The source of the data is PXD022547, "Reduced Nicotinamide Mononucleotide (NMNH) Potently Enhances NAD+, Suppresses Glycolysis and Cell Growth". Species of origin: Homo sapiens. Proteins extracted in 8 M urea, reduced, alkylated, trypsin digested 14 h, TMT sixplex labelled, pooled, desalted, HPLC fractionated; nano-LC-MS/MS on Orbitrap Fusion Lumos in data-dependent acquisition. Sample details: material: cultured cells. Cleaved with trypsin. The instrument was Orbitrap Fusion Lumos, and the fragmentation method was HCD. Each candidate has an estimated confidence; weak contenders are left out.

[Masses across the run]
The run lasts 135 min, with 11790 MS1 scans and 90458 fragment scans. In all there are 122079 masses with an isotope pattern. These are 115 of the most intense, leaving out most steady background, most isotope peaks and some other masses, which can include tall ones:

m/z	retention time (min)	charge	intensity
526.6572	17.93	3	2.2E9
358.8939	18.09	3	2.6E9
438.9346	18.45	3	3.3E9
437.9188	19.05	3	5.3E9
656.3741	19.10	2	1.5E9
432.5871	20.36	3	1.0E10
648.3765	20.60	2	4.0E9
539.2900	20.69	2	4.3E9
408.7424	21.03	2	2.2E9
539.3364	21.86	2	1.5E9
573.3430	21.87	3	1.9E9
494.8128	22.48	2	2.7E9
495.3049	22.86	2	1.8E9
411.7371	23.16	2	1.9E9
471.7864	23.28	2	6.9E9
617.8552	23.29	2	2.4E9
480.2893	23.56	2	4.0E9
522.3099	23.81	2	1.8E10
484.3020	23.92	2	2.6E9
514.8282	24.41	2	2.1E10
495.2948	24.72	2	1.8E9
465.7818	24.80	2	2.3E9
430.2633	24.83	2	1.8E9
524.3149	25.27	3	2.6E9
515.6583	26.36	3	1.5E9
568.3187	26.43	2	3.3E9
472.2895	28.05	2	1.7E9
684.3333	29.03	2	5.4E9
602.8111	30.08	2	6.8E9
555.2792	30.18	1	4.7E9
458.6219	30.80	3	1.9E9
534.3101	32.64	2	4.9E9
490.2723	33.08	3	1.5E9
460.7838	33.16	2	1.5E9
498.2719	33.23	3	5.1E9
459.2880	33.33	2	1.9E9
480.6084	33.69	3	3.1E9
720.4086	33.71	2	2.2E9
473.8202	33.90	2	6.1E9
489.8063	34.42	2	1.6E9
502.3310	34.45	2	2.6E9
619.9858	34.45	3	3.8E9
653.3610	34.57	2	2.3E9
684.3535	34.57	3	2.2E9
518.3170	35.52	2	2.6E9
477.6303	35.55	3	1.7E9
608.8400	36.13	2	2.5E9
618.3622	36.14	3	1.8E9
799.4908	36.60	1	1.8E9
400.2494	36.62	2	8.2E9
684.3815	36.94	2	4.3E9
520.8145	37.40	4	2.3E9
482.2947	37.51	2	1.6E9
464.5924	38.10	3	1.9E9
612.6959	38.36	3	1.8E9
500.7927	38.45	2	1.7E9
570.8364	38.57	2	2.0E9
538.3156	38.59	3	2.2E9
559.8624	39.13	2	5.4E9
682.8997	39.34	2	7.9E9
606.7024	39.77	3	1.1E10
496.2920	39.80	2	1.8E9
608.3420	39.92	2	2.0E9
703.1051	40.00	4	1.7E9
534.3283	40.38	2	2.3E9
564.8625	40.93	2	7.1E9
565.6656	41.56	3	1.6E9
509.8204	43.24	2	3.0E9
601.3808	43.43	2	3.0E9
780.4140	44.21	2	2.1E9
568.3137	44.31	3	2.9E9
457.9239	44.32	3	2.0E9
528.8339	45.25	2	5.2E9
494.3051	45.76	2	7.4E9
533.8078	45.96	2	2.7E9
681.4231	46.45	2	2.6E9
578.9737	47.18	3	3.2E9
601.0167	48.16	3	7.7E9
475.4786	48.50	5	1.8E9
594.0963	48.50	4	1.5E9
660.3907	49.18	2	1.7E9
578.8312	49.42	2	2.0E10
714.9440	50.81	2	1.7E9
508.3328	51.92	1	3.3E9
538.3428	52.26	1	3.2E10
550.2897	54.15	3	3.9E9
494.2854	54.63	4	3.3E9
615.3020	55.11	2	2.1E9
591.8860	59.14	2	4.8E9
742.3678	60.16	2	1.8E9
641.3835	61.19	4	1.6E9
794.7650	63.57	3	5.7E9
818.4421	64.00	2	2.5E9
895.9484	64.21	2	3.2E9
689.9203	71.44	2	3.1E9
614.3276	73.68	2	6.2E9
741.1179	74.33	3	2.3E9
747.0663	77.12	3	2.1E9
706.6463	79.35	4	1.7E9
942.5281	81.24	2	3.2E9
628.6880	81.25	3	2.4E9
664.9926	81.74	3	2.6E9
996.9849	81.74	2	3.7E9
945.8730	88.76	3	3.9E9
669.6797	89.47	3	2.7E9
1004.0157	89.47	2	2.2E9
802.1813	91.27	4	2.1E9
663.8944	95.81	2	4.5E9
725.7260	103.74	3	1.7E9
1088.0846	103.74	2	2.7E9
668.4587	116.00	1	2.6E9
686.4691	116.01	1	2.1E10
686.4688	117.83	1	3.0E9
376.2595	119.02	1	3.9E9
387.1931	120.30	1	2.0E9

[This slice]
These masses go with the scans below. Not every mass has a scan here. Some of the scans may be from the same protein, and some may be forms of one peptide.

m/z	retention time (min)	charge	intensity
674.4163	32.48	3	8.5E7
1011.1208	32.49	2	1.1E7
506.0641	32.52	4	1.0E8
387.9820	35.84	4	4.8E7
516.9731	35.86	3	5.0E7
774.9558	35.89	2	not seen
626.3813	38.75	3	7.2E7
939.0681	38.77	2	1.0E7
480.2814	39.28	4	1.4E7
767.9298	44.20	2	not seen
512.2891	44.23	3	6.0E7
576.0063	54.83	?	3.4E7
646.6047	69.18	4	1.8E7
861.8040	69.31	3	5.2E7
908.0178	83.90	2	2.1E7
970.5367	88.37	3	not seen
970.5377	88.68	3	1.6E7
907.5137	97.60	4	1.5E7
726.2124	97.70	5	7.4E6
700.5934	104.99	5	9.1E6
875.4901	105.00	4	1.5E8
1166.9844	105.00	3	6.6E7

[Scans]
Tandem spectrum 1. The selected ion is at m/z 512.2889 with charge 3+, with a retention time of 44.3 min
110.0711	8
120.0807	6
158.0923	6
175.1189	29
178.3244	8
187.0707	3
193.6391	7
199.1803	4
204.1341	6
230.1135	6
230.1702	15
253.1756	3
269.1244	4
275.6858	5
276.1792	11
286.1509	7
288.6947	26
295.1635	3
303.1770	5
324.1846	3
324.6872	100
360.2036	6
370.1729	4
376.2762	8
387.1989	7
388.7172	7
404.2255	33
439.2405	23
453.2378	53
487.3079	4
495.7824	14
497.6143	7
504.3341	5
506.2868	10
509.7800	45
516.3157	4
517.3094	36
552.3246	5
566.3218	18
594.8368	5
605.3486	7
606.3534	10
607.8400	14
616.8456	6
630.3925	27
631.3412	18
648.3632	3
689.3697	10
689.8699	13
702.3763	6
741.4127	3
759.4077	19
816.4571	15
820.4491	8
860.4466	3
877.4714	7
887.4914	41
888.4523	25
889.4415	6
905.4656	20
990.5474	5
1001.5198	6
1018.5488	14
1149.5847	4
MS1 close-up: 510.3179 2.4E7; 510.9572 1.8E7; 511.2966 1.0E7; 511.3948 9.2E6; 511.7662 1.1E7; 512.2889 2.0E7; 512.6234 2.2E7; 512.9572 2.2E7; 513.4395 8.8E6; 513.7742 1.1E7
Suggested sequence: [+229.1629]-RFDAGELITQR (prob. 99%)
What each peak is: y1 +R 175.1189 | y2 +Q 303.1770 | y3 +T 404.2255 | y4 +I 517.3094 | y5 +L 630.3925 | y7 +GE 816.4571 | y8 +A 887.4914 | y10 +FD 1149.5847 | b1 2+ +[+229.1629]-R 193.6391 | b3 +FD 648.3632 | b3 2+ 324.6872 | b4 2+ +A 360.2036 | b5 2+ +G 388.7172 | b6 +E 905.4656 | b6 2+ 453.2378 | b7 +L 1018.5488 | b7 2+ 509.7800 | b8 2+ +I 566.3218 | b9 2+ +T 616.8456 | y1-NH3 158.0923 | y2-NH3 286.1509 | y3-NH3 387.1989 | b2-NH3 516.3157 | b3-NH3 631.3412 | b4-NH3 702.3763 | b7-NH3 1001.5198 | b9-H2O 2+ 607.8400 | a6 877.4714 | precursor-H2O 3+ 506.2868 | internal DA 187.0707 | internal TQ 230.1135 | immonium F 120.0807 | tag ion 230.1702

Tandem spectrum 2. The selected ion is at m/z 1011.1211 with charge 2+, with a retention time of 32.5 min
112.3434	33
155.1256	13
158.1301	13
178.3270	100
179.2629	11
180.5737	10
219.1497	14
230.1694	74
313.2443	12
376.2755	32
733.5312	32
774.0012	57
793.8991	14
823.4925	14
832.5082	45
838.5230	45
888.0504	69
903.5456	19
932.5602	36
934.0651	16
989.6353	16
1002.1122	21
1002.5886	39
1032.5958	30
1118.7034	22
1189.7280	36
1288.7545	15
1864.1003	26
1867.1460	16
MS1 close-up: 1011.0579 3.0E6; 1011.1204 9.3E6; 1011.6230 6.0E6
Suggested sequence: FVVEK[+229.1629]AEQQK[+229.1629]K[+229.1629] (prob. 99%)
What each peak is: y1 +K[+229.1629] 376.2755 | y2 +K[+229.1629] 733.5312 | y4 +QQ 989.6353 | y5 +E 1118.7034 | y6 +A 1189.7280 | y7 2+ +K[+229.1629] 774.0012 | y8 2+ +E 838.5230 | y9 2+ +V 888.0504 | b5 832.5082 | b6 +A 903.5456 | b7 +E 1032.5958 | b10 2+ +QQK[+229.1629] 823.4925 | a2 219.1497 | precursor-H2O 2+ 1002.1122 | precursor-NH3 2+ 1002.5886 | tag ion 230.1694

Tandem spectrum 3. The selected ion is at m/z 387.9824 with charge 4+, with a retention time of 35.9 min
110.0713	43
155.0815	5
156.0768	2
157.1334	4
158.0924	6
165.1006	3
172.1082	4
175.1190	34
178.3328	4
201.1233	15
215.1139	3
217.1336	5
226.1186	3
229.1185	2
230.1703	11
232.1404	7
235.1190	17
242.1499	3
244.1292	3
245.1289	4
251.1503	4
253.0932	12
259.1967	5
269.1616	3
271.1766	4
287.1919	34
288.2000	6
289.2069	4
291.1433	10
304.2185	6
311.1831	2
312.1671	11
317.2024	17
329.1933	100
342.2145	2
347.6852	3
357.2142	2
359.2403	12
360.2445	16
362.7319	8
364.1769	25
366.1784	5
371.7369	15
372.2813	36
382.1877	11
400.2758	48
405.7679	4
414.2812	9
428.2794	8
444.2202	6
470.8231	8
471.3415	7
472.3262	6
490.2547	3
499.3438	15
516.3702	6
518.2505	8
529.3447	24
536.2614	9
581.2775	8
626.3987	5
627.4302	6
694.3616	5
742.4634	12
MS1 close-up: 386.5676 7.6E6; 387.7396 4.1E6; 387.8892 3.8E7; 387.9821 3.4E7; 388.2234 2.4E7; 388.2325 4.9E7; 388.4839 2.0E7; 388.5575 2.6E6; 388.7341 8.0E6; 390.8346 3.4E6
Suggested sequence: GIVK[+229.1629]DIIHDPGR (prob. 99%)
What each peak is: y1 +R 175.1190 | y2 +G 232.1404 | y3 +P 329.1933 | y3 2+ 165.1006 | y4 +D 444.2202 | y5 +H 581.2775 | y5 2+ 291.1433 | y6 +I 694.3616 | y6 2+ 347.6852 | b5 742.4634 | b5 2+ 371.7369 | b6 2+ +I 428.2794 | y1-NH3 158.0924 | y2-NH3 215.1139 | y3-H2O 311.1831 | y3-NH3 312.1671 | b5-H2O 2+ 362.7319 | internal IHD 366.1784 | immonium H 110.0713 | tag ion 230.1703

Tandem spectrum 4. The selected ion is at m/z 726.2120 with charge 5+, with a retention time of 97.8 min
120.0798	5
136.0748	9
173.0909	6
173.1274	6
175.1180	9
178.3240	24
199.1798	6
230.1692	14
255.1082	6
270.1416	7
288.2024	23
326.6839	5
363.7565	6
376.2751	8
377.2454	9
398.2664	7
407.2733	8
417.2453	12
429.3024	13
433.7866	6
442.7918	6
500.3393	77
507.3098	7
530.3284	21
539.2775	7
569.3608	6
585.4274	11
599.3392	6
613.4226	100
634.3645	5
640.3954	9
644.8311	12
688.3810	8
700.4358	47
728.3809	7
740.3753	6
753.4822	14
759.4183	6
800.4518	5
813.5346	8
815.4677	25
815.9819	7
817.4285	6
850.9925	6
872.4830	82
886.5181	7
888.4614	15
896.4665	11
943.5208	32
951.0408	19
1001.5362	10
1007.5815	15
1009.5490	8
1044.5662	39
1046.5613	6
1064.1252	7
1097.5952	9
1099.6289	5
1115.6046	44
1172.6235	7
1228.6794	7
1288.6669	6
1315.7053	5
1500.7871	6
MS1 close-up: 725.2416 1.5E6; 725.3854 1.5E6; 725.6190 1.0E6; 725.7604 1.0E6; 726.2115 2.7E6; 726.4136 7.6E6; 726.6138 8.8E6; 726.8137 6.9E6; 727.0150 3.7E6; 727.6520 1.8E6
Suggested sequence: K[+229.1629]AAIISAEGDSK[+229.1629]AAELIANSLATAGDGLIELR (prob. 85%) / [+229.1629]-KAAIISAEGDSK[+229.1629]AAELIANSLATAGDGLIELR (prob. 10%)
Too few site-determining ions to place the modification firmly.
What each peak is under the best match: y1 +R 175.1180 | y2 +L 288.2024 | y3 +E 417.2453 | y4 +I 530.3284 | y6 +GL 700.4358 | y7 +D 815.4677 | y8 +G 872.4830 | y9 +A 943.5208 | y10 +T 1044.5662 | y11 +A 1115.6046 | y12 +L 1228.6794 | y15 +ANS 1500.7871 | b2 +K[+229.1629]A 429.3024 | b3 +A 500.3393 | b4 +I 613.4226 | b5 2+ +I 363.7565 | b6 +S 813.5346 | b6 2+ 407.2733 | b7 2+ +A 442.7918 | b8 2+ +E 507.3098 | b13 2+ 850.9925 | b14 2+ +A 886.5181 | b15 2+ +E 951.0408 | b15 3+ 634.3645 | b16 2+ +L 1007.5815 | b17 2+ +I 1064.1252 | b20 3+ +ANS 800.4518 | y11-H2O 1097.5952 | b6-H2O 2+ 398.2664 | b7-H2O 2+ 433.7866 | a4 585.4274 | internal AT 173.0909 | tag ion 230.1692

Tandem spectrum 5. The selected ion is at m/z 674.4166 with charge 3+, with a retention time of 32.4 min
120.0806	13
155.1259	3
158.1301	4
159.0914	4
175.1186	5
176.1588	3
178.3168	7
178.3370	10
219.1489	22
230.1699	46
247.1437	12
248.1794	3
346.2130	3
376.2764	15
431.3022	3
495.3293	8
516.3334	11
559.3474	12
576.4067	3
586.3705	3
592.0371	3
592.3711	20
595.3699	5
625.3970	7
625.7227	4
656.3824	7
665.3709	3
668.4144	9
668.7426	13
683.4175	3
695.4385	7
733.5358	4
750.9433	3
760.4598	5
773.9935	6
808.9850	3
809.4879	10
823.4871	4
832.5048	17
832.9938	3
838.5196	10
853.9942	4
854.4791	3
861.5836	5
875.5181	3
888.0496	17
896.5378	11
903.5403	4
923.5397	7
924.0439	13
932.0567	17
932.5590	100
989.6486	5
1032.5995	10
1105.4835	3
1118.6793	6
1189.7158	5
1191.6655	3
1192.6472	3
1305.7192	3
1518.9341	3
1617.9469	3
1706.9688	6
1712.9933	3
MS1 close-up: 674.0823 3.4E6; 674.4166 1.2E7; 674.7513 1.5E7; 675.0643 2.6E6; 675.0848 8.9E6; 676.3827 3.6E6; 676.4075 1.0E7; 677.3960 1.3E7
Same neutral mass as scan 2, at another charge and at about the same time. Recurring here: scan 2's y1, y2, y4, y5, y6, y7 2+, y8 2+ and y9 2+.
Suggested sequence: FVVEK[+229.1629]AEQQK[+229.1629]K[+229.1629] (prob. 99%)
What each peak is: y1 +K[+229.1629] 376.2764 | y2 +K[+229.1629] 733.5358 | y3 +Q 861.5836 | y3 2+ 431.3022 | y4 +Q 989.6486 | y4 2+ 495.3293 | y5 +E 1118.6793 | y6 +A 1189.7158 | y6 2+ 595.3699 | y7 2+ +K[+229.1629] 773.9935 | y8 2+ +E 838.5196 | y8 3+ 559.3474 | y9 2+ +V 888.0496 | y9 3+ 592.3711 | y10 3+ +V 625.3970 | b2 +FV 247.1437 | b3 +V 346.2130 | b5 +EK[+229.1629] 832.5048 | b6 +A 903.5403 | b7 +E 1032.5995 | b10 2+ +QQK[+229.1629] 823.4871 | y6-H2O 2+ 586.3705 | a2 219.1489 | precursor-H2O 3+ 668.4144 | precursor-NH3 3+ 668.7426 | immonium F 120.0806 | tag ion 230.1699

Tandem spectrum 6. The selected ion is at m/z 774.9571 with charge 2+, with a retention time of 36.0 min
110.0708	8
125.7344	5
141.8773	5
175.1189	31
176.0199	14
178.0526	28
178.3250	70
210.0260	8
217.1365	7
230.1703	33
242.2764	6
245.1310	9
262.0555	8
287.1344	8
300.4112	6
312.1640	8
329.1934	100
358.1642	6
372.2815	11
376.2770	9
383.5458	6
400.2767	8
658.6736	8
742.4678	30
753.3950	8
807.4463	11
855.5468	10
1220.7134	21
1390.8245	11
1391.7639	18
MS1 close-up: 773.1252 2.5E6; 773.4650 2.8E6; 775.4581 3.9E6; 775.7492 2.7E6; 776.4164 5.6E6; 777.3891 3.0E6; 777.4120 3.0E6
The same neutral mass as scan 3, at another charge and at about the same time. The peaks in common include scan 3's b5, y1 and y3.
Suggested sequence: GIVK[+229.1629]DIIHDPGR (prob. 55%)
What each peak is: y1 +R 175.1189 | y3 +PG 329.1934 | y7 807.4463 | b5 742.4678 | b6 +I 855.5468 | b9 +IHD 1220.7134 | y3-NH3 312.1640 | immonium H 110.0708 | tag ion 230.1703

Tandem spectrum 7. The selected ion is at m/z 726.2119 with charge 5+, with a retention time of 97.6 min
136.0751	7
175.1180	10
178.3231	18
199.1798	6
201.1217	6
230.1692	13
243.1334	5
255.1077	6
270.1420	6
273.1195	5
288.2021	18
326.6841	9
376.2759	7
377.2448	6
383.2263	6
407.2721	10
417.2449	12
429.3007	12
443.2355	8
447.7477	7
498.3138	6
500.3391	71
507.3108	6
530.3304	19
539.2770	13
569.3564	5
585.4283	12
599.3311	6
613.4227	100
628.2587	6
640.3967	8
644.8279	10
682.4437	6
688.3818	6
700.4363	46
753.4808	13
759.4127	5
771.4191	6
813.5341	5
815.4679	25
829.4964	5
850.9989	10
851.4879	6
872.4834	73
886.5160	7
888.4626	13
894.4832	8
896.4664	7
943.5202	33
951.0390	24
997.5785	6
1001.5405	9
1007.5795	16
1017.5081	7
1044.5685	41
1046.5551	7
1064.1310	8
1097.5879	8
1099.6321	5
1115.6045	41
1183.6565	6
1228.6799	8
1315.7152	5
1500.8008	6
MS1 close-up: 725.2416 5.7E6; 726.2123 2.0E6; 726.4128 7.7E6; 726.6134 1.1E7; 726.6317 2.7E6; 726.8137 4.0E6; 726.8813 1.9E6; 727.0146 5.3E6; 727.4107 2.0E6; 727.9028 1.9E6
Same precursor as scan 4 and at about the same time. The peaks in common include scan 4's y6, y7, y8, y9, y10, y11, y12 and y15.
Suggested sequence: K[+229.1629]AAIISAEGDSK[+229.1629]AAELIANSLATAGDGLIELR (prob. 85%) / [+229.1629]-KAAIISAEGDSK[+229.1629]AAELIANSLATAGDGLIELR (prob. 15%)
Too few site-determining ions to place the modification firmly.
What each peak is under the best match: y1 +R 175.1180 | y2 +L 288.2021 | y3 +E 417.2449 | y4 +I 530.3304 | y6 +GL 700.4363 | y7 +D 815.4679 | y8 +G 872.4834 | y9 +A 943.5202 | y10 +T 1044.5685 | y11 +A 1115.6045 | y12 +L 1228.6799 | y13 +S 1315.7152 | y15 +AN 1500.8008 | b2 +K[+229.1629]A 429.3007 | b3 +A 500.3391 | b4 +I 613.4227 | b6 +IS 813.5341 | b6 2+ 407.2721 | b8 2+ +AE 507.3108 | b13 2+ 850.9989 | b14 2+ +A 886.5160 | b15 2+ +E 951.0390 | b16 2+ +L 1007.5795 | b17 2+ +I 1064.1310 | b18 2+ +A 1099.6321 | y11-H2O 1097.5879 | b8-H2O 2+ 498.3138 | a4 585.4283 | internal IS 201.1217 | internal EL 243.1334 | internal ANS-H2O 255.1077 | internal ANS 273.1195 | tag ion 230.1692

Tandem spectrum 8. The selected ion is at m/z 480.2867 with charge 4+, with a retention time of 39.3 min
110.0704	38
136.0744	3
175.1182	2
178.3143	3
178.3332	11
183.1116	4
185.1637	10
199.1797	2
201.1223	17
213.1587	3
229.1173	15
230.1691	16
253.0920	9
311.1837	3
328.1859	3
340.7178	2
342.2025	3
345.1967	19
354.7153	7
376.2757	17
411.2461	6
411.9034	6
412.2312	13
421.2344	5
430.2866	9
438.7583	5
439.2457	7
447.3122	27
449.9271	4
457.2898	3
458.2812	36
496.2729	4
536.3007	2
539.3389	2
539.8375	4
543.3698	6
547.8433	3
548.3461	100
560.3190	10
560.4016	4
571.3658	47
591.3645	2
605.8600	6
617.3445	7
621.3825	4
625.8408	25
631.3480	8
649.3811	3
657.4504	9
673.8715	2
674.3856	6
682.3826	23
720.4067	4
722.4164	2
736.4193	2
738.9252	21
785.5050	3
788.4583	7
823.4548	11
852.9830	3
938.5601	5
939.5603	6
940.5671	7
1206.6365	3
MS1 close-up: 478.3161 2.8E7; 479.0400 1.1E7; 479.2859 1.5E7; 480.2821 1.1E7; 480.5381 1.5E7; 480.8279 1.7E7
Suggested sequence: [+229.1629]-DIIHDPGRGAPLAK[+229.1629] (prob. 99%)
What each peak is: y1 +K[+229.1629] 376.2757 | y2 +A 447.3122 | y3 +L 560.4016 | y4 +P 657.4504 | y6 +GA 785.5050 | y9 2+ +PGR 548.3461 | y10 2+ +D 605.8600 | y11 2+ +H 674.3856 | y11 3+ 449.9271 | b1 +[+229.1629]-D 345.1967 | b2 +I 458.2812 | b3 +I 571.3658 | b4 2+ +H 354.7153 | b5 +D 823.4548 | b5 2+ 412.2312 | b10 2+ 631.3480 | b10 3+ 421.2344 | b12 2+ +PL 736.4193 | y9-NH3 2+ 539.8375 | y12-NH3 2+ 722.4164 | a2 430.2866 | a3 543.3698 | internal HD 253.0920 | internal PGR 311.1837 | immonium H 110.0704 | tag ion 230.1691

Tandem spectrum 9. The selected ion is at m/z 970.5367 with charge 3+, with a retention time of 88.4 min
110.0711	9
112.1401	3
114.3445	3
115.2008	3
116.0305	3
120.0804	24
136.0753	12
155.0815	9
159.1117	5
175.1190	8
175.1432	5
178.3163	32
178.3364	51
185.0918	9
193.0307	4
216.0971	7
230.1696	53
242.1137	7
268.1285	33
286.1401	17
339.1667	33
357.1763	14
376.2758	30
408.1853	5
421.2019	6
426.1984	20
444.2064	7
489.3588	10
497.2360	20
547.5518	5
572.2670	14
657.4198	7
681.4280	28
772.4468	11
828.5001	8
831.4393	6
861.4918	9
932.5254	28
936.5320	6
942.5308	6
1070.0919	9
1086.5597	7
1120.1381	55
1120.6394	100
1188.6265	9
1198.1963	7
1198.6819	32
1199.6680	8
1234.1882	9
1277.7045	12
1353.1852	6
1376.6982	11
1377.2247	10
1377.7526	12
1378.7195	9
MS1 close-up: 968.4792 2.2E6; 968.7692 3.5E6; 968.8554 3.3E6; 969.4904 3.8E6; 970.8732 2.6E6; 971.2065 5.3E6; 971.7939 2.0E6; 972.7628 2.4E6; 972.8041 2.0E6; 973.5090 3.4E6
Suggested sequence: [+42.0106]-AATASAGVPATVSEK[+229.1629]QEFYQLLK[+229.1629] (prob. 90%)
What each peak is: y1 +K[+229.1629] 376.2758 | y2 +L 489.3588 | y15 2+ 1120.1381 | b2 +[+42.0106]-AA 185.0918 | b3 +T 286.1401 | b4 +A 357.1763 | b5 +S 444.2064 | b7 +AG 572.2670 | b3-H2O 268.1285 | b4-H2O 339.1667 | b5-H2O 426.1984 | b6-H2O 497.2360 | internal SAG 216.0971 | immonium F 120.0804 | immonium Y 136.0753 | tag ion 230.1696 | y15 2+ isotope 1120.6394

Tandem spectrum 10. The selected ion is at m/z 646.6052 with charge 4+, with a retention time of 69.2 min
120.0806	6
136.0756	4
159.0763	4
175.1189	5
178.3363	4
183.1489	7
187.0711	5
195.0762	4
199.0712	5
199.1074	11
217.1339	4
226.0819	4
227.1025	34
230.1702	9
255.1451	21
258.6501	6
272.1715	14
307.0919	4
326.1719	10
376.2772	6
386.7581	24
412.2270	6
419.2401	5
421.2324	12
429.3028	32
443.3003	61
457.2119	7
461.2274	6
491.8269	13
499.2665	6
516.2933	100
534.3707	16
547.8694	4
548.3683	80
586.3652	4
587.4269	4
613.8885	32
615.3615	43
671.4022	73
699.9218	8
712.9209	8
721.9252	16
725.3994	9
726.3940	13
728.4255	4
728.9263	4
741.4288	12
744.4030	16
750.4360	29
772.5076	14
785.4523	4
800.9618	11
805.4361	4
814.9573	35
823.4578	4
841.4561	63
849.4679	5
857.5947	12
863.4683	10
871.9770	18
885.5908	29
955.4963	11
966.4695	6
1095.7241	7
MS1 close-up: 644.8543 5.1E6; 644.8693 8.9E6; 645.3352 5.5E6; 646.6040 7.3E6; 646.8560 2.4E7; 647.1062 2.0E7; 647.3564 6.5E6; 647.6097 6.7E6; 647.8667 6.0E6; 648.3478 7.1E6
Suggested sequence: [+229.1629]-K[+229.1629]ANIPIMDTGENPEVPFPR (prob. 99%)
What each peak is: y1 +R 175.1189 | y2 +P 272.1715 | y3 +F 419.2401 | y4 +P 516.2933 | y4 2+ 258.6501 | y5 +V 615.3615 | y6 +E 744.4030 | y7 +P 841.4561 | y7 2+ 421.2324 | y8 +N 955.4963 | b1 +[+229.1629]-K[+229.1629] 587.4269 | b3 +AN 772.5076 | b3 2+ 386.7581 | b4 +I 885.5908 | b4 2+ 443.3003 | b5 2+ +P 491.8269 | b6 +I 1095.7241 | b6 2+ 548.3683 | b7 2+ +M 613.8885 | b8 2+ +D 671.4022 | b9 2+ +T 721.9252 | b10 2+ +G 750.4360 | b11 2+ +E 814.9573 | b12 2+ +N 871.9770 | y2-NH3 255.1451 | y4-NH3 499.2665 | y6-H2O 726.3940 | y7-H2O 2+ 412.2270 | b9-H2O 2+ 712.9209 | b10-H2O 2+ 741.4288 | b12-NH3 2+ 863.4683 | a4 857.5947 | internal TG 159.0763 | internal GE 187.0711 | internal PE-CO 199.1074 | internal PE 227.1025 | internal PEV 326.1719 | internal PIMD 457.2119 | immonium F 120.0806 | tag ion 230.1702

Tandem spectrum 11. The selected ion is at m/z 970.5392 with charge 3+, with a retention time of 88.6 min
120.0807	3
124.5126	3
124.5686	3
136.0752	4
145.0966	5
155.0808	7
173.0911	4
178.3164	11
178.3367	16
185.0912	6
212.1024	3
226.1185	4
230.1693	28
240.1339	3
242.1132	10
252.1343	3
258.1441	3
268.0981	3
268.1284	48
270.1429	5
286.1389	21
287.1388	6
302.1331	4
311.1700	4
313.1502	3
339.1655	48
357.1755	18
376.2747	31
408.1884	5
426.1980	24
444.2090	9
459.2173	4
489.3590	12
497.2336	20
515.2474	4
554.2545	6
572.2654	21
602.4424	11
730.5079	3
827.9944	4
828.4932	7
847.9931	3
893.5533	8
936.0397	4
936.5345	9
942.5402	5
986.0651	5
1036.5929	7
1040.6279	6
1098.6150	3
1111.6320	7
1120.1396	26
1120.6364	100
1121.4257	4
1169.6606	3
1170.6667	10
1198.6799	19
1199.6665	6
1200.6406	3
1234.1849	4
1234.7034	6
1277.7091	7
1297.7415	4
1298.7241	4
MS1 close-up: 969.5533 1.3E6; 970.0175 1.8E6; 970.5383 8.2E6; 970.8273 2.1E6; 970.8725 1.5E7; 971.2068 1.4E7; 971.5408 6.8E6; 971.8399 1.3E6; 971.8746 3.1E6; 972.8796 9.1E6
The same precursor as scan 9 and at about the same time. Recurring here: scan 9's b2, b3, b4, b5, b7, y1, y2 and y15 2+.
Suggested sequence: [+42.0106]-AATASAGVPATVSEK[+229.1629]QEFYQLLK[+229.1629] (prob. 99%)
What each peak is: y1 +K[+229.1629] 376.2747 | y2 +L 489.3590 | y3 +L 602.4424 | y4 +Q 730.5079 | y5 +Y 893.5533 | y6 +F 1040.6279 | y7 +E 1169.6606 | y8 +Q 1297.7415 | y9 2+ +K[+229.1629] 827.9944 | y11 2+ +SE 936.0397 | y15 2+ 1120.1396 | b2 +[+42.0106]-AA 185.0912 | b3 +T 286.1389 | b4 +A 357.1755 | b5 +S 444.2090 | b6 +A 515.2474 | b7 +G 572.2654 | y15-NH3 2+ 1111.6320 | b3-H2O 268.1284 | b4-H2O 339.1655 | b5-H2O 426.1980 | b6-H2O 497.2336 | b7-H2O 554.2545 | a3 258.1441 | internal AT-CO 145.0966 | internal AT-H2O 155.0808 | internal AT 173.0911 | internal PAT-H2O 252.1343 | internal PAT 270.1429 | immonium F 120.0807 | immonium Y 136.0752 | tag ion 230.1693 | y9 2+ isotope 828.4932 | y11 2+ isotope 936.5345

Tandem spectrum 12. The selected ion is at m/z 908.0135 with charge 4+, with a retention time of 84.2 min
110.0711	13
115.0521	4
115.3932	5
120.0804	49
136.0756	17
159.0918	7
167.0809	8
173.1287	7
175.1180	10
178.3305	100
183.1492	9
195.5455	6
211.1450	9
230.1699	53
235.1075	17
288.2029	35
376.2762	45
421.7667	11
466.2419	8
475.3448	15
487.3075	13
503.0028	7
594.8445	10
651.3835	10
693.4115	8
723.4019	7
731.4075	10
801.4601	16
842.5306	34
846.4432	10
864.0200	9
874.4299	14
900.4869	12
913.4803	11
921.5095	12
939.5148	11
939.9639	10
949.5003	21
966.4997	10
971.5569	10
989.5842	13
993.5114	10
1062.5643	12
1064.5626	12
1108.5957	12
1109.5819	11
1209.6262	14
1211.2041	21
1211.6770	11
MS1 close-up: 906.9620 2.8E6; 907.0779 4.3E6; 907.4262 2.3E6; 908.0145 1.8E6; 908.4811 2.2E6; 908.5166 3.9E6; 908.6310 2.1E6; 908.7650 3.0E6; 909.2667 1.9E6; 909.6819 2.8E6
Suggested sequence: DFAEK[+229.1629]ELFPIAAQVDK[+229.1629]EHLFPAAQVK[+229.1629] (prob. 90%)
What each peak is: y1 +K[+229.1629] 376.2762 | y2 +V 475.3448 | y6 842.5306 | y6 2+ 421.7667 | y7 +F 989.5842 | b7 1062.5643 | b8 +F 1209.6262 | b6-H2O 2+ 466.2419 | a2 235.1075 | immonium H 110.0711 | immonium F 120.0804 | tag ion 230.1699

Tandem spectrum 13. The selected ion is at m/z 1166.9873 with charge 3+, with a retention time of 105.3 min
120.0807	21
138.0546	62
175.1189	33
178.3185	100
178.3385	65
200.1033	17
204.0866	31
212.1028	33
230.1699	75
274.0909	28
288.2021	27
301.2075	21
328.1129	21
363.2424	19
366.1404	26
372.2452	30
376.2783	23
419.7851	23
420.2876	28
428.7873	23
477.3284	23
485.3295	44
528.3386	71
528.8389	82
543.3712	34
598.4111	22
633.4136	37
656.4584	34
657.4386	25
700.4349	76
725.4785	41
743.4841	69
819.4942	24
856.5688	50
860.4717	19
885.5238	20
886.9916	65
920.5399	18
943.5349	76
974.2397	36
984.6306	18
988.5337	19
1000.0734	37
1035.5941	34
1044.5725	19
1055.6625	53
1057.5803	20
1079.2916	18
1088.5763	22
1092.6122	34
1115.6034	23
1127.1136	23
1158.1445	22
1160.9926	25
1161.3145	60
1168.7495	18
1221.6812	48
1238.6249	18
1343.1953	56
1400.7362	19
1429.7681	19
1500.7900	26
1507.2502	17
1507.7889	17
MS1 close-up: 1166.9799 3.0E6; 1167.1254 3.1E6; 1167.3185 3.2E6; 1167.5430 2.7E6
Against scan 7, this peptide measures about 128.08 Da lighter. Recurring here: that scan's y1, y2, y6, y9, y10, y11 and y15. Moved by the same mass, divided by the ion's charge: that scan's b4 to 485.3295 (b3 here), b15 2+ to 886.9916 (b14 2+ here), b17 2+ to 1000.0734 (b16 2+ here), b18 2+ to 1035.5941 (b17 2+ here).
Suggested sequence: [+229.1629]-AAIISAEGDSK[+229.1629]AAELIANSLATAGDGLIELR (prob. 99%)
What each peak is: y1 +R 175.1189 | y2 +L 288.2021 | y6 700.4349 | y9 +AGD 943.5349 | y10 +T 1044.5725 | y11 +A 1115.6034 | y14 +NSL 1429.7681 | y15 +A 1500.7900 | y22 2+ 1221.6812 | y28 2+ 1507.7889 | b1 +[+229.1629]-A 301.2075 | b2 +A 372.2452 | b3 +I 485.3295 | b4 +I 598.4111 | b7 +SAE 885.5238 | b9 +GD 1057.5803 | b14 2+ 886.9916 | b16 2+ +LI 1000.0734 | b17 2+ +A 1035.5941 | b18 2+ +N 1092.6122 | b19-H2O 2+ 1127.1136 | precursor-H2O 3+ 1160.9926 | precursor-NH3 3+ 1161.3145 | tag ion 230.1699

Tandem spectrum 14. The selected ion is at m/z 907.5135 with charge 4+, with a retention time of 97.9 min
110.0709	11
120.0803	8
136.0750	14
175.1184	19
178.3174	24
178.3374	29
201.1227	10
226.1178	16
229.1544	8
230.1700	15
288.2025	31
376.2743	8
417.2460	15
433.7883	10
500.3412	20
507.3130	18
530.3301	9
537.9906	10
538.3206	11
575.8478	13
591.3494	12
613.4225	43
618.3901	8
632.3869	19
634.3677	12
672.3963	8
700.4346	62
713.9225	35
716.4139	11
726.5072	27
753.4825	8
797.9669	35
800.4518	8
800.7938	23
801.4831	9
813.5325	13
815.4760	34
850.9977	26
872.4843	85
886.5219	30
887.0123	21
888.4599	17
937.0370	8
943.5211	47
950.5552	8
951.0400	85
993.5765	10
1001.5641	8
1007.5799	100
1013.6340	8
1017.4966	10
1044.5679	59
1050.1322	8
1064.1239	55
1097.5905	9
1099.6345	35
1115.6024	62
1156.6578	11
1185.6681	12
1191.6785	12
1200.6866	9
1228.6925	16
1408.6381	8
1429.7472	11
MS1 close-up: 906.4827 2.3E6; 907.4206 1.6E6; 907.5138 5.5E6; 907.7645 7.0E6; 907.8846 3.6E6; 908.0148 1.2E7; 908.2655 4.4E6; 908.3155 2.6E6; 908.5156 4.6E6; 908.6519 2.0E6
Same neutral mass as scan 4, in a different charge state and at about the same time. The peaks in common include that scan's y3, y4, y6, y8, y9, y10, y11 and y12.
Suggested sequence: K[+229.1629]AAIISAEGDSK[+229.1629]AAELIANSLATAGDGLIELR (prob. 55%) / [+229.1629]-KAAIISAEGDSK[+229.1629]AAELIANSLATAGDGLIELR (prob. 45%)
Too few site-determining ions to place the modification firmly.
What each peak is under the best match: y1 +R 175.1184 | y2 +L 288.2025 | y3 +E 417.2460 | y4 +I 530.3301 | y6 +GL 700.4346 | y8 +GD 872.4843 | y9 +A 943.5211 | y10 +T 1044.5679 | y11 +A 1115.6024 | y12 +L 1228.6925 | y14 +NS 1429.7472 | b3 +K[+229.1629]AA 500.3412 | b4 +I 613.4225 | b5 +I 726.5072 | b6 +S 813.5325 | b8 2+ +AE 507.3130 | b10 +GD 1185.6681 | b13 2+ +SK[+229.1629]A 850.9977 | b14 2+ +A 886.5219 | b14 3+ 591.3494 | b15 2+ +E 951.0400 | b15 3+ 634.3677 | b16 2+ +L 1007.5799 | b17 2+ +I 1064.1239 | b18 2+ +A 1099.6345 | b19 2+ +N 1156.6578 | b20 3+ +S 800.4518 | y11-H2O 1097.5905 | b7-H2O 2+ 433.7883 | b20-NH3 2+ 1191.6785 | internal IS 201.1227 | tag ion 230.1700

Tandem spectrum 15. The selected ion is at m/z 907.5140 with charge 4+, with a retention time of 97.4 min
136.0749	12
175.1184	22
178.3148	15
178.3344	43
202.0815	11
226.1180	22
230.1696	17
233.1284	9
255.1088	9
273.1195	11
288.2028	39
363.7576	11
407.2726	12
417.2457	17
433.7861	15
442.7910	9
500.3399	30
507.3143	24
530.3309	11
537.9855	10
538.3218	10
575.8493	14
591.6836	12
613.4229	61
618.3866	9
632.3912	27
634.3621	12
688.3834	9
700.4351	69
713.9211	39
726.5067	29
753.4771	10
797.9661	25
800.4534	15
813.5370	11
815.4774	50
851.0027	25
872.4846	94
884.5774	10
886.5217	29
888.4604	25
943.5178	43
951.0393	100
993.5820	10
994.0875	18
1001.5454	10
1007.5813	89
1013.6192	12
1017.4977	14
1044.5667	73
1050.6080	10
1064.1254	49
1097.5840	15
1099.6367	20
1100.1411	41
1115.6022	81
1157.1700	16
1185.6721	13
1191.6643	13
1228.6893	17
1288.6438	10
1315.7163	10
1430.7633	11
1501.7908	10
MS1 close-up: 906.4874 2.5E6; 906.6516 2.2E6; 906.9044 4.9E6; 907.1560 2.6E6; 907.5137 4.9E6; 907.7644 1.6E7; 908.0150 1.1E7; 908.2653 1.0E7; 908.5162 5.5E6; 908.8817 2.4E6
Same neutral mass as scan 4, at another charge and at about the same time. A modification may sit on another residue here, which would move the fragments between the two sites. The peaks in common include scan 4's y3, y4, y6, y8, y9, y10, y11 and y12.
Suggested sequence: [+229.1629]-KAAIISAEGDSK[+229.1629]AAELIANSLATAGDGLIELR (prob. 65%) / K[+229.1629]AAIISAEGDSK[+229.1629]AAELIANSLATAGDGLIELR (prob. 30%)
Too few site-determining ions to place the modification firmly.
What each peak is under the best match: y1 +R 175.1184 | y2 +L 288.2028 | y3 +E 417.2457 | y4 +I 530.3309 | y6 +GL 700.4351 | y8 +GD 872.4846 | y9 +A 943.5178 | y10 +T 1044.5667 | y11 +A 1115.6022 | y12 +L 1228.6893 | y13 +S 1315.7163 | b3 +[+229.1629]-KAA 500.3399 | b4 +I 613.4229 | b5 +I 726.5067 | b5 2+ 363.7576 | b6 +S 813.5370 | b6 2+ 407.2726 | b7 +A 884.5774 | b7 2+ 442.7910 | b8 +E 1013.6192 | b8 2+ 507.3143 | b10 +GD 1185.6721 | b13 2+ +SK[+229.1629]A 851.0027 | b14 2+ +A 886.5217 | b15 2+ +E 951.0393 | b15 3+ 634.3621 | b16 2+ +L 1007.5813 | b17 2+ +I 1064.1254 | b18 2+ +A 1099.6367 | b20 3+ +NS 800.4534 | y11-H2O 1097.5840 | b7-H2O 2+ 433.7861 | b20-NH3 2+ 1191.6643 | internal NS 202.0815 | internal ANS-H2O 255.1088 | internal ANS 273.1195 | tag ion 230.1696 | b18 2+ isotope 1100.1411

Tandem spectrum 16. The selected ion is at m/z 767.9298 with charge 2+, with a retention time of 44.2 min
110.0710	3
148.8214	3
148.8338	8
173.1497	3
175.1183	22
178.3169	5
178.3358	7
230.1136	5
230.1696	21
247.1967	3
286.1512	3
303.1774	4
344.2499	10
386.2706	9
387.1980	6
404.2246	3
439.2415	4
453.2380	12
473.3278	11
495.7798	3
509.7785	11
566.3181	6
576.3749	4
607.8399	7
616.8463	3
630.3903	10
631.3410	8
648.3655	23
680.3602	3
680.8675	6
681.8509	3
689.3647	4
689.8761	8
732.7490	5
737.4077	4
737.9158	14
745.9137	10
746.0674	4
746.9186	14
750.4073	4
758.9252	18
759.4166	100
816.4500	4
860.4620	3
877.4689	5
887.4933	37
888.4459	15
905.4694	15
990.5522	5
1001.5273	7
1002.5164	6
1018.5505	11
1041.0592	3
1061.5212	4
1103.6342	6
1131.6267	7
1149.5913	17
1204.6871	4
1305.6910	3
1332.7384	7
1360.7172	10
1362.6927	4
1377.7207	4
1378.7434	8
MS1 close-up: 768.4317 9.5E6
Same neutral mass as scan 1, at another charge and at about the same time. Shared peaks include scan 1's b9 2+, y1, y2, y3, y5, y7, y8 and y10.
Suggested sequence: [+229.1629]-RFDAGELITQR (prob. 99%)
What each peak is: y1 +R 175.1183 | y2 +Q 303.1774 | y3 +T 404.2246 | y5 +LI 630.3903 | y7 +GE 816.4500 | y8 +A 887.4933 | y9 +D 1002.5164 | y10 +F 1149.5913 | b1 +[+229.1629]-R 386.2706 | b3 +FD 648.3655 | b6 +AGE 905.4694 | b6 2+ 453.2380 | b7 +L 1018.5505 | b7 2+ 509.7785 | b8 +I 1131.6267 | b8 2+ 566.3181 | b9 2+ +T 616.8463 | b10 +Q 1360.7172 | b10 2+ 680.8675 | y2-NH3 286.1512 | y3-NH3 387.1980 | b3-NH3 631.3410 | b6-NH3 888.4459 | b7-NH3 1001.5273 | b9-H2O 2+ 607.8399 | a6 877.4689 | a7 990.5522 | a8 1103.6342 | a10 1332.7384 | precursor-H2O 2+ 758.9252 | precursor-NH3 2+ 759.4166 | internal TQ 230.1136 | tag ion 230.1696

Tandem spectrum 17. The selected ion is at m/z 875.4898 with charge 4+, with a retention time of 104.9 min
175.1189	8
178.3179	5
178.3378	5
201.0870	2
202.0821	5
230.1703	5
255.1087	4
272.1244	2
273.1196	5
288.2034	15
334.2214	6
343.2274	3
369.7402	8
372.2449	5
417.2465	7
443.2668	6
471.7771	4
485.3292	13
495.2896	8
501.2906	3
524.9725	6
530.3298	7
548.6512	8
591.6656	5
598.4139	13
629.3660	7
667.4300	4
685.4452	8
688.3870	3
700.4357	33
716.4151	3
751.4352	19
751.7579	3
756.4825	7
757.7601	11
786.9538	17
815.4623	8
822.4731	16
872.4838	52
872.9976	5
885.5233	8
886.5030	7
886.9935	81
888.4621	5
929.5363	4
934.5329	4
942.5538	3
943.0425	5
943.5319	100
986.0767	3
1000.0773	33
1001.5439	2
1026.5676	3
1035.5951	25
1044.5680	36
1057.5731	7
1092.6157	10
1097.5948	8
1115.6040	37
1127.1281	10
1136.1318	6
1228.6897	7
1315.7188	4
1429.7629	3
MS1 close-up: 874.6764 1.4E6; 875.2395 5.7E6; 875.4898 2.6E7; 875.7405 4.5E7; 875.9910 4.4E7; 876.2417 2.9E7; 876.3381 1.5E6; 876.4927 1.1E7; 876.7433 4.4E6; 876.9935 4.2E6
Same neutral mass as scan 13, at another charge and at about the same time. Recurring here: that scan's b17 2+, b18 2+, y1, y2, y6, y10, y11 and y14.
Suggested sequence: [+229.1629]-AAIISAEGDSK[+229.1629]AAELIANSLATAGDGLIELR (prob. 99%)
What each peak is: y1 +R 175.1189 | y2 +L 288.2034 | y3 +E 417.2465 | y4 +I 530.3298 | y6 +GL 700.4357 | y7 +D 815.4623 | y8 +G 872.4838 | y10 +TA 1044.5680 | y11 +A 1115.6040 | y12 +L 1228.6897 | y13 +S 1315.7188 | y14 +N 1429.7629 | b2 +[+229.1629]-AA 372.2449 | b3 +I 485.3292 | b4 +I 598.4139 | b5 +S 685.4452 | b6 +A 756.4825 | b7 +E 885.5233 | b8 +G 942.5538 | b9 +D 1057.5731 | b11 2+ +SK[+229.1629] 751.4352 | b12 2+ +A 786.9538 | b13 2+ +A 822.4731 | b14 2+ +E 886.9935 | b16 2+ +LI 1000.0773 | b17 2+ +A 1035.5951 | b18 2+ +N 1092.6157 | b19 2+ +S 1136.1318 | y10-H2O 1026.5676 | y11-H2O 1097.5948 | b5-H2O 667.4300 | b15-H2O 2+ 934.5329 | b19-H2O 2+ 1127.1281 | internal AE 201.0870 | internal NS 202.0821 | internal ANS-H2O 255.1087 | internal AAE 272.1244 | internal ANS 273.1196 | tag ion 230.1703

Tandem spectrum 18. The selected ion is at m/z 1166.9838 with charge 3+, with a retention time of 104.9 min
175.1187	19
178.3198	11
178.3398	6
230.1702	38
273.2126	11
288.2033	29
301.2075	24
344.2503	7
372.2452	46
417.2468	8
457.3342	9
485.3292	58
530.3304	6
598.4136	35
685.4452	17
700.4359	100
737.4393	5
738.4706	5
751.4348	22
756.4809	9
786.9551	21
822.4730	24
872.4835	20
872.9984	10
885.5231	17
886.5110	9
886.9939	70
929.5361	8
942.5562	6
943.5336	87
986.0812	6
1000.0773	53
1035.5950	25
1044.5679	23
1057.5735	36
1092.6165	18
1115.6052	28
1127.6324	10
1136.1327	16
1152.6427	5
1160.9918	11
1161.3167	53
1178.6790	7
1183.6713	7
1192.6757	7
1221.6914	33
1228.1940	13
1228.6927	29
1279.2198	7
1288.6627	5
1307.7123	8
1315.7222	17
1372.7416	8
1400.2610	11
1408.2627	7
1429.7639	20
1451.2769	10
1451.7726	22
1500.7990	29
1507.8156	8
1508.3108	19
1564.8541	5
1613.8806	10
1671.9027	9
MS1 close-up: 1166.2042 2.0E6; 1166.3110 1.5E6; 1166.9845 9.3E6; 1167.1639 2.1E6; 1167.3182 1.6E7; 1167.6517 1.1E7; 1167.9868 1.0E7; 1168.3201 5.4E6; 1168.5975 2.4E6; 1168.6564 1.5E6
Same neutral mass as scan 17, at another charge and at about the same time. The peaks in common include scan 17's y4, y6, y8, y10, y11, y12, y13 and y14.
Suggested sequence: [+229.1629]-AAIISAEGDSK[+229.1629]AAELIANSLATAGDGLIELR (prob. 99%)
What each peak is: y1 +R 175.1187 | y2 +L 288.2033 | y3 +E 417.2468 | y4 +I 530.3304 | y6 +GL 700.4359 | y8 +GD 872.4835 | y10 +TA 1044.5679 | y11 +A 1115.6052 | y12 +L 1228.6927 | y13 +S 1315.7222 | y14 +N 1429.7639 | y15 +A 1500.7990 | y16 +I 1613.8806 | y22 2+ 1221.6914 | y24 2+ +GD 1307.7123 | y27 2+ +SAE 1451.2769 | y28 2+ +I 1507.8156 | b1 +[+229.1629]-A 301.2075 | b2 +A 372.2452 | b3 +I 485.3292 | b4 +I 598.4136 | b5 +S 685.4452 | b6 +A 756.4809 | b7 +E 885.5231 | b9 +GD 1057.5735 | b11 2+ +SK[+229.1629] 751.4348 | b12 2+ +A 786.9551 | b13 2+ +A 822.4730 | b14 2+ +E 886.9939 | b16 2+ +LI 1000.0773 | b17 2+ +A 1035.5950 | b18 2+ +N 1092.6165 | b19 2+ +S 1136.1327 | b20 2+ +L 1192.6757 | b21 2+ +A 1228.1940 | b25 2+ 1400.2610 | b6-H2O 738.4706 | b20-H2O 2+ 1183.6713 | a1 273.2126 | a2 344.2503 | a3 457.3342 | precursor-H2O 3+ 1160.9918 | precursor-NH3 3+ 1161.3167 | tag ion 230.1702 | y27 2+ isotope 1451.7726 | y28 2+ isotope 1508.3108

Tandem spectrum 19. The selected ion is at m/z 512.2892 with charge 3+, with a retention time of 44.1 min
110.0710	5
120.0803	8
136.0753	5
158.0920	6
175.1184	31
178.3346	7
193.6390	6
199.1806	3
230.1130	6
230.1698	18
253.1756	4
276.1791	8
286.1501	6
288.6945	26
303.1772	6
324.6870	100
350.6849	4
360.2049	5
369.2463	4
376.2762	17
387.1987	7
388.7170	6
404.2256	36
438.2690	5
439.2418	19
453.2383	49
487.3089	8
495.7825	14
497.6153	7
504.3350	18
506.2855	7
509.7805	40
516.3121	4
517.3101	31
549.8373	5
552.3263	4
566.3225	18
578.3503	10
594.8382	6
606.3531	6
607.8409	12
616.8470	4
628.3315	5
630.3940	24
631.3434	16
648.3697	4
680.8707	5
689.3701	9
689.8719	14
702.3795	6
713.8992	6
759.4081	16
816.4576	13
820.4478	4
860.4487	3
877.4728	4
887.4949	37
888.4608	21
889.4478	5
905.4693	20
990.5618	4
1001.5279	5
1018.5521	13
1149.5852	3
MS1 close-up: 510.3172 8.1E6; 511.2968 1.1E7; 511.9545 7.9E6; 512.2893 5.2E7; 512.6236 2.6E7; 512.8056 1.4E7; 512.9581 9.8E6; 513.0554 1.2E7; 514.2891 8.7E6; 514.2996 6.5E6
Same neutral mass as scan 16, at another charge and at about the same time. Recurring here: scan 16's b10 2+, y1, y2, y3, y5, y7, y8 and y10.
Suggested sequence: [+229.1629]-RFDAGELITQR (prob. 99%)
What each peak is: y1 +R 175.1184 | y2 +Q 303.1772 | y3 +T 404.2256 | y4 +I 517.3101 | y5 +L 630.3940 | y7 +GE 816.4576 | y8 +A 887.4949 | y10 +FD 1149.5852 | b1 2+ +[+229.1629]-R 193.6390 | b3 +FD 648.3697 | b3 2+ 324.6870 | b4 2+ +A 360.2049 | b5 2+ +G 388.7170 | b6 +E 905.4693 | b6 2+ 453.2383 | b7 +L 1018.5521 | b7 2+ 509.7805 | b8 2+ +I 566.3225 | b9 2+ +T 616.8470 | b10 2+ +Q 680.8707 | y1-NH3 158.0920 | y2-NH3 286.1501 | y3-NH3 387.1987 | b2-NH3 516.3121 | b3-NH3 631.3434 | b4-NH3 702.3795 | b7-NH3 1001.5279 | b9-H2O 2+ 607.8409 | a6 877.4728 | a7 990.5618 | precursor-H2O 3+ 506.2855 | internal TQ 230.1130 | immonium F 120.0803 | tag ion 230.1698

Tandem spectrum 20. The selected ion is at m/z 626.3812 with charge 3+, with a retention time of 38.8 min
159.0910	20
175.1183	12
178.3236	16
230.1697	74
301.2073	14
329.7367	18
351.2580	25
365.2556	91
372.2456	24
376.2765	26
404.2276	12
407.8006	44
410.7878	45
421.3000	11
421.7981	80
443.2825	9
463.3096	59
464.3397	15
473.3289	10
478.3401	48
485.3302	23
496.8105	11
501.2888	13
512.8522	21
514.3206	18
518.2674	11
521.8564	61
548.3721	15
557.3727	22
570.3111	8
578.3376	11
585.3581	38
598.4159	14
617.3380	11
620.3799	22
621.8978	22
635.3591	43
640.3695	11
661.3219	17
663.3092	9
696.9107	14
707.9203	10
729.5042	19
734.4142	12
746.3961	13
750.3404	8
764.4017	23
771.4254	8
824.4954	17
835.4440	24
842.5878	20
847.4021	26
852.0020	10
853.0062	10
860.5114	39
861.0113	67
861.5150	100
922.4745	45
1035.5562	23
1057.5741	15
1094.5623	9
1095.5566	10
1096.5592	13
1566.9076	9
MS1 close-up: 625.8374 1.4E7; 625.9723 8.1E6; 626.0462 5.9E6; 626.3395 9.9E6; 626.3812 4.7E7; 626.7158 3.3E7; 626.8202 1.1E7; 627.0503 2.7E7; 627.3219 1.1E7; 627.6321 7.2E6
Suggested sequence: [+229.1629]-K[+229.1629]AAIISAEGDSK[+229.1629] (prob. 99%)
What each peak is: y1 +K[+229.1629] 376.2765 | y2 +S 463.3096 | y3 +D 578.3376 | y4 +G 635.3591 | y5 +E 764.4017 | y6 +A 835.4440 | y7 +S 922.4745 | y8 +I 1035.5562 | b2 2+ +[+229.1629]-K[+229.1629]A 329.7367 | b3 +A 729.5042 | b3 2+ 365.2556 | b4 +I 842.5878 | b4 2+ 421.7981 | b5 2+ +I 478.3401 | b6 2+ +S 521.8564 | b7 2+ +A 557.3727 | b8 2+ +E 621.8978 | b10 2+ +GD 707.9203 | y5-H2O 746.3961 | b6-H2O 2+ 512.8522 | b7-H2O 2+ 548.3721 | precursor-H2O 3+ 620.3799 | tag ion 230.1697

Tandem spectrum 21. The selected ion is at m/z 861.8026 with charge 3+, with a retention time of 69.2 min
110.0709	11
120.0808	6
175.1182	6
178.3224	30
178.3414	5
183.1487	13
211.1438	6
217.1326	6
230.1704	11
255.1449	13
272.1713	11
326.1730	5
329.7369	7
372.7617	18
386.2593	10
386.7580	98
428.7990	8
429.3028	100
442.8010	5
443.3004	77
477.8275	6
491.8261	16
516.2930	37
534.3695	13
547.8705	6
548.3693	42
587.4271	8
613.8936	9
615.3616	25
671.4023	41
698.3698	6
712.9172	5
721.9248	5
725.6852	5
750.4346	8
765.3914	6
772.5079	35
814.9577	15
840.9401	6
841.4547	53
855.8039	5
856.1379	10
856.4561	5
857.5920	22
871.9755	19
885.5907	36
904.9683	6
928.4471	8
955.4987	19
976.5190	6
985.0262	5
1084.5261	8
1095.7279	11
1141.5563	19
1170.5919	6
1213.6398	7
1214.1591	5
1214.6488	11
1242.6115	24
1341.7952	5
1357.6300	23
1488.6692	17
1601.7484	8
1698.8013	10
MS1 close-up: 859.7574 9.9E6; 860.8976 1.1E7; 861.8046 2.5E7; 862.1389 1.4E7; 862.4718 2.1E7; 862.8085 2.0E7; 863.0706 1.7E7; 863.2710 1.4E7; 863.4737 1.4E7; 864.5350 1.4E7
Same neutral mass as scan 10, in a different charge state and at about the same time. The peaks in common include that scan's b11 2+, b12 2+, y1, y2, y4, y5, y7 and y8.
Suggested sequence: [+229.1629]-K[+229.1629]ANIPIMDTGENPEVPFPR (prob. 99%)
What each peak is: y1 +R 175.1182 | y2 +P 272.1713 | y4 +PF 516.2930 | y5 +V 615.3616 | y7 +PE 841.4547 | y8 +N 955.4987 | y10 +GE 1141.5563 | y11 +T 1242.6115 | y12 +D 1357.6300 | y13 +M 1488.6692 | y14 +I 1601.7484 | y15 +P 1698.8013 | b1 +[+229.1629]-K[+229.1629] 587.4271 | b2 2+ +A 329.7369 | b3 +N 772.5079 | b3 2+ 386.7580 | b4 +I 885.5907 | b4 2+ 443.3004 | b5 2+ +P 491.8261 | b6 +I 1095.7279 | b6 2+ 548.3693 | b7 2+ +M 613.8936 | b8 +D 1341.7952 | b8 2+ 671.4023 | b9 2+ +T 721.9248 | b10 2+ +G 750.4346 | b11 2+ +E 814.9577 | b12 2+ +N 871.9755 | b14 2+ +PE 985.0262 | y2-NH3 255.1449 | b9-H2O 2+ 712.9172 | b14-NH3 2+ 976.5190 | a4 857.5920 | precursor-H2O 3+ 855.8039 | internal IP-CO 183.1487 | internal IP 211.1438 | internal PEV 326.1730 | immonium F 120.0808 | tag ion 230.1704 | precursor-H2O 3+ isotope 856.1379

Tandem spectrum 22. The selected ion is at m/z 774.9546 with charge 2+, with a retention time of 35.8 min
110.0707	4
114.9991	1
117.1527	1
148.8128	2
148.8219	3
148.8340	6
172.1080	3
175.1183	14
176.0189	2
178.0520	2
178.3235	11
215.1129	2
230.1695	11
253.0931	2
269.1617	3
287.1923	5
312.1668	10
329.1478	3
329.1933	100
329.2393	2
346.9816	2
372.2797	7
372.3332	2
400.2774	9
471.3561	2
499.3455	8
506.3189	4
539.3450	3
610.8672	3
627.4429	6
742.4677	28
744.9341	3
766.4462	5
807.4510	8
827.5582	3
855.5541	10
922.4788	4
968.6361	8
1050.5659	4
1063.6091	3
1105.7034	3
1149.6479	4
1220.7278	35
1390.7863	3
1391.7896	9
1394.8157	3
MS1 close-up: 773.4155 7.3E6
Same neutral mass as scan 3, in a different charge state and at about the same time. Recurring here: scan 3's b5, y1 and y3.
Suggested sequence: GIVK[+229.1629]DIIHDPGR (prob. 99%)
What each peak is: y1 +R 175.1183 | y3 +PG 329.1933 | y7 807.4510 | y8 +D 922.4788 | b4 627.4429 | b5 +D 742.4677 | b6 +I 855.5541 | b7 +I 968.6361 | b8 +H 1105.7034 | b9 +D 1220.7278 | b9 2+ 610.8672 | y2-NH3 215.1129 | y3-NH3 312.1668 | a6 827.5582 | precursor-NH3 2+ 766.4462 | internal HD 253.0931 | immonium H 110.0707 | tag ion 230.1695

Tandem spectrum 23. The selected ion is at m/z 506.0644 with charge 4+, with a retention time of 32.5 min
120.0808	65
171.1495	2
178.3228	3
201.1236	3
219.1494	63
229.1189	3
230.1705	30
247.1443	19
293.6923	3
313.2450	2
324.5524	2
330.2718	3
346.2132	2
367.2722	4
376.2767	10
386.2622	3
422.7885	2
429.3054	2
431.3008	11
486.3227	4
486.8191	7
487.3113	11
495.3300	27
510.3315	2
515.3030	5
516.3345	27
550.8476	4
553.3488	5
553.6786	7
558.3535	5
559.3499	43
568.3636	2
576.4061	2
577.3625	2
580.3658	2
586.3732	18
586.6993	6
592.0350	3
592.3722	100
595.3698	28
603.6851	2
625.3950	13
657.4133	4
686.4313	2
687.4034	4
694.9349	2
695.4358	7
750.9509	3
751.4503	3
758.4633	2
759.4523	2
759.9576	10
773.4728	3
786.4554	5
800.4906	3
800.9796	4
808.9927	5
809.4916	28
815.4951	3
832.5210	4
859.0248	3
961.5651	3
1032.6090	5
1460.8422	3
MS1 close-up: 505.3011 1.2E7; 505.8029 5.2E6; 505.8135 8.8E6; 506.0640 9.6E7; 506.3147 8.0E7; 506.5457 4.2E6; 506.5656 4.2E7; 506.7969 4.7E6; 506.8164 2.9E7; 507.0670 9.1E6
Same neutral mass as scan 5, in a different charge state and at about the same time. The peaks in common include scan 5's b5, y1, y3 2+, y4 2+, y6 2+, y8 3+, y9 3+ and y10 3+.
Suggested sequence: FVVEK[+229.1629]AEQQK[+229.1629]K[+229.1629] (prob. 99%)
What each peak is: y1 +K[+229.1629] 376.2767 | y2 2+ +K[+229.1629] 367.2722 | y3 2+ +Q 431.3008 | y4 2+ +Q 495.3300 | y6 2+ +AE 595.3698 | y7 3+ +K[+229.1629] 516.3345 | y8 3+ +E 559.3499 | y9 3+ +V 592.3722 | y10 3+ +V 625.3950 | b2 +FV 247.1443 | b3 +V 346.2132 | b5 +EK[+229.1629] 832.5210 | y3-NH3 2+ 422.7885 | y4-NH3 2+ 486.8191 | y5-H2O 2+ 550.8476 | b5-NH3 815.4951 | a2 219.1494 | internal VE-CO 201.1236 | internal VE 229.1189 | internal K[+229.1629]A 429.3054 | internal QK[+229.1629] 486.3227 | internal EK[+229.1629] 487.3113 | internal VEK[+229.1629]-H2O 568.3636 | internal VEK[+229.1629] 586.3732 | internal VEK[+229.1629]A 657.4133 | immonium F 120.0808 | tag ion 230.1705

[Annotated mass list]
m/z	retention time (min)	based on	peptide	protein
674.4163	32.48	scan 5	FVVEK[+229.1629]AEQQK[+229.1629]K[+229.1629]	PHB1
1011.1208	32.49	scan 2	FVVEK[+229.1629]AEQQK[+229.1629]K[+229.1629]	PHB1
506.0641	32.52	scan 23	FVVEK[+229.1629]AEQQK[+229.1629]K[+229.1629]	PHB1
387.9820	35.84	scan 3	GIVK[+229.1629]DIIHDPGR	RPL8
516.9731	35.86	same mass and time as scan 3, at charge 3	GIVK[+229.1629]DIIHDPGR	RPL8
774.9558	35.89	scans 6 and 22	GIVK[+229.1629]DIIHDPGR	RPL8
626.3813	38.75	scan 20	[+229.1629]-K[+229.1629]AAIISAEGDSK[+229.1629]	PHB1
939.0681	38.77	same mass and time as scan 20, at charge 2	[+229.1629]-K[+229.1629]AAIISAEGDSK[+229.1629]	PHB1
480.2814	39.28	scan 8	[+229.1629]-DIIHDPGRGAPLAK[+229.1629]	RPL8
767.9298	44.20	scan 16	[+229.1629]-RFDAGELITQR	PHB1
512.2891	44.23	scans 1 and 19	[+229.1629]-RFDAGELITQR	PHB1
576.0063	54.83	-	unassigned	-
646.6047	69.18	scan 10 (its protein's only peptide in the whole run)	[+229.1629]-K[+229.1629]ANIPIMDTGENPEVPFPR	ATP6V0A1 (rests on one peptide)
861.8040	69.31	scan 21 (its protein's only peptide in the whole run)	[+229.1629]-K[+229.1629]ANIPIMDTGENPEVPFPR	ATP6V0A1 (rests on one peptide)
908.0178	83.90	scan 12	DFAEK[+229.1629]ELFPIAAQVDK[+229.1629]EHLFPAAQVK[+229.1629]	ACADS
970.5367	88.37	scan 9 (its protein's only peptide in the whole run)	[+42.0106]-AATASAGVPATVSEK[+229.1629]QEFYQLLK[+229.1629]	RANBP6 (rests on one peptide)
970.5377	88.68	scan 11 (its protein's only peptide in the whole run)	[+42.0106]-AATASAGVPATVSEK[+229.1629]QEFYQLLK[+229.1629]	RANBP6 (rests on one peptide)
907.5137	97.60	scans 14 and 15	[+229.1629]-KAAIISAEGDSK[+229.1629]AAELIANSLATAGDGLIELR (site uncertain)	PHB1
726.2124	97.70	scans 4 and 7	K[+229.1629]AAIISAEGDSK[+229.1629]AAELIANSLATAGDGLIELR (site uncertain)	PHB1
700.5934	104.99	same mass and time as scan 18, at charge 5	[+229.1629]-AAIISAEGDSK[+229.1629]AAELIANSLATAGDGLIELR	PHB1
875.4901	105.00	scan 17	[+229.1629]-AAIISAEGDSK[+229.1629]AAELIANSLATAGDGLIELR	PHB1
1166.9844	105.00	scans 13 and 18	[+229.1629]-AAIISAEGDSK[+229.1629]AAELIANSLATAGDGLIELR	PHB1

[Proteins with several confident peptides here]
- Scans 1, 2, 4, 5, 7, 13, 14, 15, 16, 17, 18, 19, 20 and 23: 5 peptides of Prohibitin 1 (PHB1, P35232). These scans cover residues 133-143 and 198-239 of its 272 residues.
- Scans 3, 8 and 22: 2 peptides of Large ribosomal subunit protein uL2 (RPL8, P62917). These scans cover residues 43-60 of its 257 residues. Scan 6 may belong here too.